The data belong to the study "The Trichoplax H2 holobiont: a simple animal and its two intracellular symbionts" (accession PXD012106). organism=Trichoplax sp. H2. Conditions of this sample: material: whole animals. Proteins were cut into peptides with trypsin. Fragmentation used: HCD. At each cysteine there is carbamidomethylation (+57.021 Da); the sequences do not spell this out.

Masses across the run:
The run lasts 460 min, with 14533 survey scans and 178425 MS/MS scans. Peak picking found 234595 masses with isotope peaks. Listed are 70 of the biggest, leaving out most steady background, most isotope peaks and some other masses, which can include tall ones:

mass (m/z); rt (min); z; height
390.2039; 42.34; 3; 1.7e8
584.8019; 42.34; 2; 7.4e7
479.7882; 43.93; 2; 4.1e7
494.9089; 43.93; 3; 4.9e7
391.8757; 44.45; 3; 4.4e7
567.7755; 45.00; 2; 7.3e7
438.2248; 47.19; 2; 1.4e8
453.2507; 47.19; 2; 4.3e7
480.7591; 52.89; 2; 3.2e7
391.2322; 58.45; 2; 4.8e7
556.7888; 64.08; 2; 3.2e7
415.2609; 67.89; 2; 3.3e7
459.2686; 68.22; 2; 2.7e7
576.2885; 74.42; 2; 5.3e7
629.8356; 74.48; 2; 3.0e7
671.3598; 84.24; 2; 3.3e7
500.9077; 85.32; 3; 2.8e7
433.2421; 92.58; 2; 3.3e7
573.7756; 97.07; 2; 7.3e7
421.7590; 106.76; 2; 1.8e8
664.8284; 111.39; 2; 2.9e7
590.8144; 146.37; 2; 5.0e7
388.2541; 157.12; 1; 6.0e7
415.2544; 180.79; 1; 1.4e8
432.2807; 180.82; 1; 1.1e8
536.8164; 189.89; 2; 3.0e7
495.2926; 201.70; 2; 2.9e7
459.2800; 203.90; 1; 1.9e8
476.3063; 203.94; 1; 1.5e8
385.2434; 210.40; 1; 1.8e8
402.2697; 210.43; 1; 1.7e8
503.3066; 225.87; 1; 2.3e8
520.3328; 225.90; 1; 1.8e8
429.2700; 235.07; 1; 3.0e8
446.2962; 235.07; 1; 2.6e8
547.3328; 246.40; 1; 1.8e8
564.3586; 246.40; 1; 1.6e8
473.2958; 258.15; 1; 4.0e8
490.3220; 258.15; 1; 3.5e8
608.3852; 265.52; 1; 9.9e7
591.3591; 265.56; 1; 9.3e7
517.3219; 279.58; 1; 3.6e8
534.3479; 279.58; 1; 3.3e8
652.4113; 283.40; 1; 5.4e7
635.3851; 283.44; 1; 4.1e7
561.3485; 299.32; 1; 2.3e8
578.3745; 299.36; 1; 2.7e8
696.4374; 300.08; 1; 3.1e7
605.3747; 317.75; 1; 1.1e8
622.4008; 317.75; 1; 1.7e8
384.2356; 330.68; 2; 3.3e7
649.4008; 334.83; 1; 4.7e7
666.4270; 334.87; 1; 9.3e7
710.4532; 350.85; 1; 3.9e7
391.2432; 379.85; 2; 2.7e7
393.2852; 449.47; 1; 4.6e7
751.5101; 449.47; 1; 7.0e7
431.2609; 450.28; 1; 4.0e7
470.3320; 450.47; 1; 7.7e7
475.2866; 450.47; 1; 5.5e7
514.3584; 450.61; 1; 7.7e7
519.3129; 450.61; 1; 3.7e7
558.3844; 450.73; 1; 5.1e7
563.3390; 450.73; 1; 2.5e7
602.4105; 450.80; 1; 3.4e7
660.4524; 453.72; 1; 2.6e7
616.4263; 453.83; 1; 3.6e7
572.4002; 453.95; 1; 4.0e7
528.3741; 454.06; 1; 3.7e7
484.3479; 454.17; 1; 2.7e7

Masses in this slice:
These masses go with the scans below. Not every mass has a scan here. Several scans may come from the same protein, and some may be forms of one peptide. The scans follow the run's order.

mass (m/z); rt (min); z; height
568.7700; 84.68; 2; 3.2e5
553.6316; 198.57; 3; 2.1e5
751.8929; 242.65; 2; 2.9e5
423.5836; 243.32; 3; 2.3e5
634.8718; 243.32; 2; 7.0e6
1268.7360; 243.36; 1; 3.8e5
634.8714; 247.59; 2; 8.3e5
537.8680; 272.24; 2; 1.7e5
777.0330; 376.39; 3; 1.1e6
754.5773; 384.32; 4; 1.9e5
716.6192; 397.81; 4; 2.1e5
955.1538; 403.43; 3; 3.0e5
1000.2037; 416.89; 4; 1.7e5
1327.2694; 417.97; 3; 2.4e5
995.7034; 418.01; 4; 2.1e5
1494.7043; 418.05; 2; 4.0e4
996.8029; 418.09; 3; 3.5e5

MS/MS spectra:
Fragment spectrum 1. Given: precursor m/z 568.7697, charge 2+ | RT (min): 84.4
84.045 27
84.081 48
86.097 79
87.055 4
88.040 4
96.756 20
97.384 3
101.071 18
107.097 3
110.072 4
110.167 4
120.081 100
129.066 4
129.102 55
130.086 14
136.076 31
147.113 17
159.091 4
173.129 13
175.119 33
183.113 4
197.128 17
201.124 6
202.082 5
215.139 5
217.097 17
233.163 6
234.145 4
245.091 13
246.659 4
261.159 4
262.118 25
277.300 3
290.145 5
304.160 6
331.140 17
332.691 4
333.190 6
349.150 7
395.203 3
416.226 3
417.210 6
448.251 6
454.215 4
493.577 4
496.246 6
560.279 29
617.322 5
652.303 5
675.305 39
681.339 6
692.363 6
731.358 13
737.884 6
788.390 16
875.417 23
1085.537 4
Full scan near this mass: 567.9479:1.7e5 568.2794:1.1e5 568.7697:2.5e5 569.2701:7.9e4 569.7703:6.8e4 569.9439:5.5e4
What it could be:
1) FNSIDGNVDR [99%]
Fragment assignments: imm. L/I at 86.10 | imm. N at 87.06 | imm. D at 88.04 | imm. F at 120.08 | SI-CO internal at 173.13 | y1 at 175.12 | SI-H2O internal at 183.11 | SI internal at 201.12 | NS internal at 202.08 | b2-NH3 at 245.09 | b2 at 262.12 | y2 at 290.15 | b3-H2O at 331.14 | b3 at 349.15 | y5 at 560.28 | y6 at 675.31 | y7 at 788.39 | y8 at 875.42

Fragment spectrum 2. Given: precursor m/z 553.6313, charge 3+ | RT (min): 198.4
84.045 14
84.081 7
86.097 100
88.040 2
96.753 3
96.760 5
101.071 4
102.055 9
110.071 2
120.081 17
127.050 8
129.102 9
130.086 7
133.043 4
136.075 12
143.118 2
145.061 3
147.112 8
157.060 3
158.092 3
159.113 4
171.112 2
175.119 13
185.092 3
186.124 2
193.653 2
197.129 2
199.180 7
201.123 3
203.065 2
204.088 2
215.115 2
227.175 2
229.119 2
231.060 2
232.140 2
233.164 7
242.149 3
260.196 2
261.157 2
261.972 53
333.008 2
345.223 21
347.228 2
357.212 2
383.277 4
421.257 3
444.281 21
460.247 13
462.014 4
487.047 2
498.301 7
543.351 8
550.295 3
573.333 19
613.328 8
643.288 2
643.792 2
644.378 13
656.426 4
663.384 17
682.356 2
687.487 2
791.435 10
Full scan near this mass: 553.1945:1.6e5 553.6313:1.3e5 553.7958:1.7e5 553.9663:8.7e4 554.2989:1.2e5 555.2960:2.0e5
What it could be:
1) RILDDCTEIVPSLK [99%]
Fragment assignments: imm. E-H2O at 84.05 | imm. K-NH3 at 84.08 | imm. L/I at 86.10 | imm. D at 88.04 | imm. E at 102.06 | y1-H2O at 129.10 | y1-NH3 at 130.09 | imm. C(cam) at 133.04 | y1 at 147.11 | y2 at 260.20 | y3 at 347.23 | b3 at 383.28 | y4 at 444.28 | b4 at 498.30 | y5 at 543.35 | b5 at 613.33 | y6 at 656.43
Likely interfering peptide: SDIQLEFVR, 2+, precursor 553.80. Ions: y1 at 175.12 | b2 at 203.07 | y3 at 421.26 | y4 at 550.30 | y5 at 663.38 | y6 at 791.44

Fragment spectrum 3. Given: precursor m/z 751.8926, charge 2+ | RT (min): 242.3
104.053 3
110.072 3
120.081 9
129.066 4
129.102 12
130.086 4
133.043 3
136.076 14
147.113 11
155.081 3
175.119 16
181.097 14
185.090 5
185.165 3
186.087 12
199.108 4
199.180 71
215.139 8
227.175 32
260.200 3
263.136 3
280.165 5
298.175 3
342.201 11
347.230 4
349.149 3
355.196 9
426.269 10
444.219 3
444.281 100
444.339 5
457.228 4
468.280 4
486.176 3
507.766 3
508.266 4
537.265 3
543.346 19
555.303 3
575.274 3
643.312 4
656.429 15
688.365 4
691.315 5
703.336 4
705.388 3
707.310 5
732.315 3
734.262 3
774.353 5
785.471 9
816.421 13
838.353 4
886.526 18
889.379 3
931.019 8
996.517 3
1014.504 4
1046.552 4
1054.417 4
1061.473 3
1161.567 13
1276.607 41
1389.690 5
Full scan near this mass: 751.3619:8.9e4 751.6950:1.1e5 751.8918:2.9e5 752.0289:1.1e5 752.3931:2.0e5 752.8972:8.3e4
Compared with scan 2, this peptide measures about 156.10 Da lighter. The peaks in common include that scan's y1, y2, y3, y4, y5 and y6. Moved by the same mass: scan 2's b3 to 227.18 (b2 here), b4 to 342.20 (b3 here), b5 to 457.23 (b4 here).
What it could be:
1) ILDDCTEIVPSLK [99%]
Fragment assignments: y1-H2O at 129.10 | y1-NH3 at 130.09 | imm. C(cam) at 133.04 | y1 at 147.11 | PS internal at 185.09 | a2 at 199.18 | b2 at 227.18 | y2 at 260.20 | PSL-H2O internal at 280.17 | PSL internal at 298.18 | b3 at 342.20 | y3 at 347.23 | y4-H2O at 426.27 | y4 at 444.28 | b4 at 457.23 | y5 at 543.35 | y6 at 656.43 | y7 at 785.47 | y8 at 886.53 | y9 at 1046.55 | y10 at 1161.57 | y11 at 1276.61 | y12 at 1389.69

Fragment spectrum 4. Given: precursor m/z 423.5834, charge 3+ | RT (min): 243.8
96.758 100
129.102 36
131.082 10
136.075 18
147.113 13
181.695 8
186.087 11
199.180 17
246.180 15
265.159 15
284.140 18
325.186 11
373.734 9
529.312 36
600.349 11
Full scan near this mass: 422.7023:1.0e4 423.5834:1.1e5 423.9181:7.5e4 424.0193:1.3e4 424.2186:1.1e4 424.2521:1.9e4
What it could be:
1) GQLIAVSAPWVK [90%]
Fragment assignments: y1-H2O at 129.10 | y1 at 147.11 | b2 at 186.09 | y2 at 246.18 | y4 2+ at 265.16 | y4 at 529.31 | y5 at 600.35

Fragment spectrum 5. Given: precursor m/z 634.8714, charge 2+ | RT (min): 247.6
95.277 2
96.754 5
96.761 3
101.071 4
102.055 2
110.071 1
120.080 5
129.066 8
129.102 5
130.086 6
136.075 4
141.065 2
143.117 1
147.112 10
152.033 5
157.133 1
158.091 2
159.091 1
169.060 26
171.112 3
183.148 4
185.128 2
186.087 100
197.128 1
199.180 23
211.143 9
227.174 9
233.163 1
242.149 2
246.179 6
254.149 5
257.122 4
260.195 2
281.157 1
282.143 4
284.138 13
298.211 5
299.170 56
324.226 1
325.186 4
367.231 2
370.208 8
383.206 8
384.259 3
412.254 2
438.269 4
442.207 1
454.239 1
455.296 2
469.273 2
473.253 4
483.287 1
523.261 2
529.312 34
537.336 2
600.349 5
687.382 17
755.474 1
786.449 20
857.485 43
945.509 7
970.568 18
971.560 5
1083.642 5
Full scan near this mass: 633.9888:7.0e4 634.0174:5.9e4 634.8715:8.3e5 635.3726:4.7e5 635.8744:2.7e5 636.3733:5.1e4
Same neutral mass as scan 4, in a different charge state, but 4 min later. Recurring here: that scan's b2, y1, y2, y4 and y5.
What it could be:
1) GQLIAVSAPWVK [99%]
Fragment assignments: imm. Q at 101.07 | y1-H2O at 129.10 | y1-NH3 at 130.09 | AV-CO internal at 143.12 | y1 at 147.11 | IA-CO internal at 157.13 | a2 at 158.09 | imm. W at 159.09 | b2-NH3 at 169.06 | AV internal at 171.11 | IA internal at 185.13 | b2 at 186.09 | LI-CO internal at 199.18 | LI internal at 227.17 | QL internal at 242.15 | y2 at 246.18 | b3-H2O at 281.16 | b3-NH3 at 282.14 | PW internal at 284.14 | LIA internal at 298.21 | b3 at 299.17 | PWV internal at 383.21 | a4 at 384.26 | b4 at 412.25 | SAPW internal at 442.21 | a5 at 455.30 | b5 at 483.29 | y4 at 529.31 | y5 at 600.35 | y6 at 687.38 | y7 at 786.45 | y8 at 857.49 | y9 at 970.57

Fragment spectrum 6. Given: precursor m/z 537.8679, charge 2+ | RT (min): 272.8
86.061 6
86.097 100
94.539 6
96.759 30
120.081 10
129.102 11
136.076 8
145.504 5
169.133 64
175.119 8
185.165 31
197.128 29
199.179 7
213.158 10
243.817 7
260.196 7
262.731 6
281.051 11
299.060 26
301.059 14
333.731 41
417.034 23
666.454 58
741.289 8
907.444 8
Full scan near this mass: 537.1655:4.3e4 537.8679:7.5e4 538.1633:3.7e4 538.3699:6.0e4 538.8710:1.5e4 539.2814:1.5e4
What it could be:
1) VLPVPPLVLK [45%]
2) none of these [55%]
Fragment assignments: imm. L/I at 86.10 | y1-H2O at 129.10 | PV-CO internal at 169.13 | a2 at 185.17 | PV internal at 197.13 | b2 at 213.16 | y2 at 260.20 | y6 2+ at 333.73 | y6 at 666.45

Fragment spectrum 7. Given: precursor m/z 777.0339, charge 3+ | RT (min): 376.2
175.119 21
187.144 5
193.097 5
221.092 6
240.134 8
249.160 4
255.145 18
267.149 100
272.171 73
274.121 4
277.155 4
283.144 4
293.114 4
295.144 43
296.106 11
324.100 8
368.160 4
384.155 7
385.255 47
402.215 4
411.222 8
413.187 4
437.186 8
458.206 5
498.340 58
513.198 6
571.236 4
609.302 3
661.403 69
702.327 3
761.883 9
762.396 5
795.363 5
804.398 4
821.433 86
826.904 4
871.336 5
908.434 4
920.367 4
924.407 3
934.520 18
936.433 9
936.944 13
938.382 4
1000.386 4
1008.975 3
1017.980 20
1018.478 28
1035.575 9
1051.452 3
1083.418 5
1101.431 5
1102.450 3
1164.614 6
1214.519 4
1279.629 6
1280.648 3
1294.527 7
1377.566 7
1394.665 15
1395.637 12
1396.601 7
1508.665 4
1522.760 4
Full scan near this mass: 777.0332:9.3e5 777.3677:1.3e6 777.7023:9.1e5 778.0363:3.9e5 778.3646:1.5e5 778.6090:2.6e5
What it could be:
1) FFYGYEKDDETLCYIIPR [99%]
Fragment assignments: y1 at 175.12 | YG-CO internal at 193.10 | YG internal at 221.09 | YI-CO internal at 249.16 | y2-NH3 at 255.15 | a2 at 267.15 | y2 at 272.17 | LC internal at 274.12 | YI internal at 277.16 | YE internal at 293.11 | b2 at 295.14 | CY-CO internal at 296.11 | CY internal at 324.10 | FYG internal at 368.16 | YGY internal at 384.16 | y3 at 385.26 | y6 2+ at 411.22 | LCY internal at 437.19 | b3 at 458.21 | y4 at 498.34 | YGYE internal at 513.20 | y5 at 661.40 | y12 2+ at 761.88 | y6-NH3 at 804.40 | y6 at 821.43 | y7 at 934.52 | y16-H2O 2+ at 1008.98 | y16 2+ at 1017.98 | y16 2+ iso1 at 1018.48 | y8 at 1035.58 | y9 at 1164.61 | y10 at 1279.63 | b10 at 1294.53 | b11-H2O at 1377.57 | y11 at 1394.67 | b12 at 1508.67 | y12 at 1522.76

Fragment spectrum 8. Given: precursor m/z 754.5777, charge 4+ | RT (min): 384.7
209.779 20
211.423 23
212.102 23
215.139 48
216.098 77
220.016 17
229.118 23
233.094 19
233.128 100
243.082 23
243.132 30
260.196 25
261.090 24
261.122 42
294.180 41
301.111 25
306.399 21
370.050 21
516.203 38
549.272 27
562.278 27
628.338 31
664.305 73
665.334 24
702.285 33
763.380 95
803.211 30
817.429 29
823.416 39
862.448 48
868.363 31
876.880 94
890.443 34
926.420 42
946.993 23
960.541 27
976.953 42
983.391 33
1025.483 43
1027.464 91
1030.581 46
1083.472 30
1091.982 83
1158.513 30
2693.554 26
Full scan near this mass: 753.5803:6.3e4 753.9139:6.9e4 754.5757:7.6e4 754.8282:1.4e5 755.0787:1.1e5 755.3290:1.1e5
What it could be:
1) NTDNAWMETTVVNFHDDSDSAFSHFK [90%]
Fragment assignments: b2 at 216.10 | ME-CO internal at 233.09 | ME-H2O internal at 243.08 | ME internal at 261.09 | y2 at 294.18 | DNA internal at 301.11 | b5 at 516.20 | y5 at 665.33 | b6 at 702.29 | y7 at 823.42 | y15-NH3 2+ at 868.36 | y15 2+ at 876.88 | y16 2+ at 926.42 | y17 2+ at 976.95 | y9 at 1025.48 | y18 2+ at 1027.46 | y19-NH3 2+ at 1083.47 | y19 2+ at 1091.98

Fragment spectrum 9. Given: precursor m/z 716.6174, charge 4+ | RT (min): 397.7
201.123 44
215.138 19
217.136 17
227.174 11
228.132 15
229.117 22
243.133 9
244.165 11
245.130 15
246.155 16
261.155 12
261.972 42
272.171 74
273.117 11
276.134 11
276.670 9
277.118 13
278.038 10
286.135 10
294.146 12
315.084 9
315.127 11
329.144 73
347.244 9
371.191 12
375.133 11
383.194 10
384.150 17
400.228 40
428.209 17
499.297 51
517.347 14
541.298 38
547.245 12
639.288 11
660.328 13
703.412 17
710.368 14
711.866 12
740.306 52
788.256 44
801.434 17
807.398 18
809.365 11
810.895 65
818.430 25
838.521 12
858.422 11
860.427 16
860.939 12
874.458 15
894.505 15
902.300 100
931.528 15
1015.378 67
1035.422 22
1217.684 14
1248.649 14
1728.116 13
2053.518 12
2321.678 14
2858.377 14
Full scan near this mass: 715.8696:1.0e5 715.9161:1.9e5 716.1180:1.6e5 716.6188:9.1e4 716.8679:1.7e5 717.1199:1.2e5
What it could be:
1) VNDVILGGTFQVGEWDTTLDADITKR [90%]
Fragment assignments: LGG internal at 228.13 | b3 at 329.14 | b4 at 428.21 | y4 at 517.35 | b5 at 541.30 | y6 at 703.41 | y14 2+ at 810.90 | y7 at 818.43 | y15 2+ at 860.43 | y8 at 931.53 | y11 at 1248.65

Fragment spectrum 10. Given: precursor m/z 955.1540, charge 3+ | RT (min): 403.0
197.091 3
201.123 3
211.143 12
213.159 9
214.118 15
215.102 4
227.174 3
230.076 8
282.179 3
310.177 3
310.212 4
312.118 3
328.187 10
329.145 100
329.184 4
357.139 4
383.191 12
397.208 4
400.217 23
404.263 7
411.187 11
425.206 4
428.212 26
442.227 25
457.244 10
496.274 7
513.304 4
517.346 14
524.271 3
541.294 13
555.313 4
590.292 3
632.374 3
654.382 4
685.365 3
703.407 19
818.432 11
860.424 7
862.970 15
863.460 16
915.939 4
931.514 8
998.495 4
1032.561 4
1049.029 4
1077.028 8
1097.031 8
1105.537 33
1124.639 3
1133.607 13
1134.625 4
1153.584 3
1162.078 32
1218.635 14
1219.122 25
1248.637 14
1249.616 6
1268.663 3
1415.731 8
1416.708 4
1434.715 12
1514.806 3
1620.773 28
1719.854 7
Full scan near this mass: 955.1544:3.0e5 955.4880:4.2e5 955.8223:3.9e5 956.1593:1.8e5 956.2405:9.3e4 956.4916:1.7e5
The same neutral mass as scan 9, at another charge, but 5 min later. Recurring here: that scan's b4, b5, y4, y6, y7, y8, y11 and y15 2+.
What it could be:
1) VNDVILGGTFQVGEWDTTLDADITKR [99%]
Fragment assignments: b2-NH3 at 197.09 | VI internal at 213.16 | b2 at 214.12 | DV internal at 215.10 | IL internal at 227.17 | ND internal at 230.08 | b3-NH3 at 312.12 | DVI internal at 328.19 | b3 at 329.15 | a4 at 400.22 | y3 at 404.26 | b4-NH3 at 411.19 | b4 at 428.21 | NDVI internal at 442.23 | a5 at 513.30 | y4 at 517.35 | b5-NH3 at 524.27 | b5 at 541.29 | y5 at 632.37 | b6 at 654.38 | y6 at 703.41 | y7 at 818.43 | y15 2+ at 860.42 | y16-NH3 2+ at 915.94 | y8 at 931.51 | y9 at 1032.56 | y19 2+ at 1077.03 | y20-NH3 2+ at 1097.03 | y20 2+ at 1105.54 | y10 at 1133.61 | y21-NH3 2+ at 1153.58 | y21 2+ at 1162.08 | y22 2+ at 1218.64 | y11 at 1248.64 | y12-H2O at 1416.71 | y12 at 1434.72 | y14 at 1620.77 | y15 at 1719.85

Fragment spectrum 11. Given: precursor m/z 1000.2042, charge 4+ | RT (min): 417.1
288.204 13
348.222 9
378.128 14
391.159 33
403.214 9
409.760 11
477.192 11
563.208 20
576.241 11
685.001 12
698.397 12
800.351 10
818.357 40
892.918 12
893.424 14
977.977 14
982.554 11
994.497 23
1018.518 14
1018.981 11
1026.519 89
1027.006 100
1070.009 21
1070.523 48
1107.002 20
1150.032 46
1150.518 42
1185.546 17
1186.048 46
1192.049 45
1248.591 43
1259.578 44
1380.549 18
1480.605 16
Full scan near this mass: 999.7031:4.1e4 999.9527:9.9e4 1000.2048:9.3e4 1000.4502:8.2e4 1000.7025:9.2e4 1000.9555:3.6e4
What it could be:
1) LESMDEIANDFDVFACSPGLGAFELLKDETM[Oxidation]MPMR as its M+2 isotope [40%]
2) LESMDEIANDFDVFACSPGLGAFELLKDETMM[Oxidation]PMR as its M+2 isotope [40%]
3) none of these [20%]
Localization is not certain.
Fragment assignments (best match): DFD internal at 378.13 | y3 at 403.21 | b5 at 576.24 | b7-H2O at 800.35 | b7 at 818.36 | y15 2+ at 892.92 | y15 2+ iso1 at 893.42 | y17 2+ at 977.98 | y18-CH4SO 2+ at 994.50 | y18 2+ at 1026.52 | y19 2+ at 1070.01 | y20 2+ at 1150.03 | y21 2+ at 1185.55 | y21 2+ iso1 at 1186.05 | b12 at 1380.55

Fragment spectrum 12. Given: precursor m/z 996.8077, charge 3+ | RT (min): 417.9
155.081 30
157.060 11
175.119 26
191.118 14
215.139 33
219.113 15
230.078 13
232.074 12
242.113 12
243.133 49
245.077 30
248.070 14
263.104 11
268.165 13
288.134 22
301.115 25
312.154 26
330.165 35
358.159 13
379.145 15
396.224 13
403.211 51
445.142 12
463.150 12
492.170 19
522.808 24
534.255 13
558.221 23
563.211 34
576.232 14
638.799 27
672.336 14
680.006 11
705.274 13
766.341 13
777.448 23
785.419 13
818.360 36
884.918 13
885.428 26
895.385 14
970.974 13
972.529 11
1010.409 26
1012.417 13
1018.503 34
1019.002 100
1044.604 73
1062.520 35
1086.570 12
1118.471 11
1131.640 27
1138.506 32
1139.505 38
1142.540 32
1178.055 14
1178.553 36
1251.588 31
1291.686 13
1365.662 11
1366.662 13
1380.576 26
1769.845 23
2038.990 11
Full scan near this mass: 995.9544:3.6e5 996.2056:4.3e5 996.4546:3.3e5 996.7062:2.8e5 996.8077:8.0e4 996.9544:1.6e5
What it could be:
1) LESMDEIANDFDVFACSPGLGAFELLK [90%]
Fragment assignments: a2 at 215.14 | SPG internal at 242.11 | b2 at 243.13 | PGL internal at 268.17 | AND internal at 301.12 | b3-H2O at 312.15 | b3 at 330.17 | DEI internal at 358.16 | FAC internal at 379.15 | PGLGA internal at 396.22 | ESMD internal at 463.15 | NDFD internal at 492.17 | y10 2+ at 522.81 | b5-H2O at 558.22 | b5 at 576.23 | b6 at 705.27 | y7 at 777.45 | b7 at 818.36 | y10 at 1044.60 | b10 at 1118.47 | y11 at 1131.64 | b12 at 1380.58

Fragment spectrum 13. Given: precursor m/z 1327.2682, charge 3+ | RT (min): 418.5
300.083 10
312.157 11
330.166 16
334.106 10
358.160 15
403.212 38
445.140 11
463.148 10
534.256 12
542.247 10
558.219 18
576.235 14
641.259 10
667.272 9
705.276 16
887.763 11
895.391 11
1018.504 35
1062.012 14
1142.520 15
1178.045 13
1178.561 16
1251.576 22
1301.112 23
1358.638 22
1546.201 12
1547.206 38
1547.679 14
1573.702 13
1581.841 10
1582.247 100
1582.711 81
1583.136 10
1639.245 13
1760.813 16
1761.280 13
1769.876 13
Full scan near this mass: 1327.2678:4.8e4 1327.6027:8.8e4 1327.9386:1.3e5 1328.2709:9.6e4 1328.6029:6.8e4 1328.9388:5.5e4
Compared with scan 12, the neutral mass is about 991.38 Da heavier. Recurring here: scan 12's b3, b5 and b6. Moved by the same mass, divided by the ion's charge: scan 12's y10 2+ to 1018.50 (y18 2+ here).
What it could be:
1) LESMDEIANDFDVFACSPGLGAFELLKDETMMPMR [90%]
Fragment assignments: b3-H2O at 312.16 | b3 at 330.17 | SMD internal at 334.11 | DEI internal at 358.16 | y3 at 403.21 | ESMD internal at 463.15 | y4 at 534.26 | b5-H2O at 558.22 | b5 at 576.24 | b6 at 705.28 | y7 at 895.39 | y18 2+ at 1018.50 | y19 2+ at 1062.01 | y10 at 1251.58 | y27 2+ at 1546.20

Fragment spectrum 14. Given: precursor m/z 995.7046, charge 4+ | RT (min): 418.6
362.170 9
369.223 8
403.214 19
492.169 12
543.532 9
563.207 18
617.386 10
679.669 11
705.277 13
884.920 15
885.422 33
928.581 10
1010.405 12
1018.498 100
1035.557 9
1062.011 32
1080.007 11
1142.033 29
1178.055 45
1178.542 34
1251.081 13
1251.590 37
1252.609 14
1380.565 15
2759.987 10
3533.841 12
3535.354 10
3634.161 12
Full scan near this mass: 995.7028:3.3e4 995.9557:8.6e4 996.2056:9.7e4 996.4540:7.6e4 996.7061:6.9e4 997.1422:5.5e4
The same neutral mass as scan 13, at another charge and at about the same time. Recurring here: that scan's b6, y3, y10, y18 2+ and y19 2+.
What it could be:
1) LESMDEIANDFDVFACSPGLGAFELLKDETMMPMR [90%]
Fragment assignments: FDV internal at 362.17 | y3 at 403.21 | NDFD internal at 492.17 | b6 at 705.28 | y15 2+ at 884.92 | y8 at 1010.41 | y18 2+ at 1018.50 | y19 2+ at 1062.01 | y20 2+ at 1142.03 | y22 2+ at 1251.08 | y10 at 1251.59 | b12 at 1380.57

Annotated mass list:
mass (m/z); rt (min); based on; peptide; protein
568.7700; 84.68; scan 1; FNSIDGNVDR; Nudix hydrolase domain-containing protein (B3S685)
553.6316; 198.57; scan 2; RILDDCTEIVPSLK; FAD dependent oxidoreductase domain-containing protein (B3S2T6)
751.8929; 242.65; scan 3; ILDDCTEIVPSLK; FAD dependent oxidoreductase domain-containing protein (B3S2T6)
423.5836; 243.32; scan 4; GQLIAVSAPWVK; FAD dependent oxidoreductase domain-containing protein (B3S2T6)
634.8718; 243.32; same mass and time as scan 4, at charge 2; GQLIAVSAPWVK; FAD dependent oxidoreductase domain-containing protein (B3S2T6)
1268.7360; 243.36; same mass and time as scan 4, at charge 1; GQLIAVSAPWVK; FAD dependent oxidoreductase domain-containing protein (B3S2T6)
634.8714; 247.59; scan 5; GQLIAVSAPWVK; FAD dependent oxidoreductase domain-containing protein (B3S2T6)
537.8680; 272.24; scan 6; VLPVPPLVLK (only a guess); HotDog ACOT-type domain-containing protein (B3S1I7), if the peptide is right
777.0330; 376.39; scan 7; FFYGYEKDDETLCYIIPR; FAD dependent oxidoreductase domain-containing protein (B3S2T6)
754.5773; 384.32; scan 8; NTDNAWMETTVVNFHDDSDSAFSHFK; Nudix hydrolase domain-containing protein (B3S685)
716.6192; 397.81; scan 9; VNDVILGGTFQVGEWDTTLDADITKR; FAD dependent oxidoreductase domain-containing protein (B3S2T6)
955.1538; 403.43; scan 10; VNDVILGGTFQVGEWDTTLDADITKR; FAD dependent oxidoreductase domain-containing protein (B3S2T6)
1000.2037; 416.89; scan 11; LESMDEIANDFDVFACSPGLGAFELLKDETM[Oxidation]MPMR as its M+2 isotope (site uncertain); FAD dependent oxidoreductase domain-containing protein (B3S2T6)
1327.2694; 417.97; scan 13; LESMDEIANDFDVFACSPGLGAFELLKDETMMPMR; FAD dependent oxidoreductase domain-containing protein (B3S2T6)
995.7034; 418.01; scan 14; LESMDEIANDFDVFACSPGLGAFELLKDETMMPMR; FAD dependent oxidoreductase domain-containing protein (B3S2T6)
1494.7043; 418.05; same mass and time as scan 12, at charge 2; LESMDEIANDFDVFACSPGLGAFELLK; FAD dependent oxidoreductase domain-containing protein (B3S2T6)
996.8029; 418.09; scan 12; LESMDEIANDFDVFACSPGLGAFELLK; FAD dependent oxidoreductase domain-containing protein (B3S2T6)

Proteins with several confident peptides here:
- Scans 1 and 8: 2 peptides of Nudix hydrolase domain-containing protein (TRIADDRAFT_30196, B3S685, Trichoplax adhaerens). These scans cover residues 73-82 and 221-246 of its 286 residues.
- Scans 2, 3, 4, 5, 7, 9, 10, 11, 12, 13 and 14: 7 peptides of FAD dependent oxidoreductase domain-containing protein (TRIADDRAFT_64116, B3S2T6, Trichoplax adhaerens). These scans cover residues 194-297 of its 370 residues.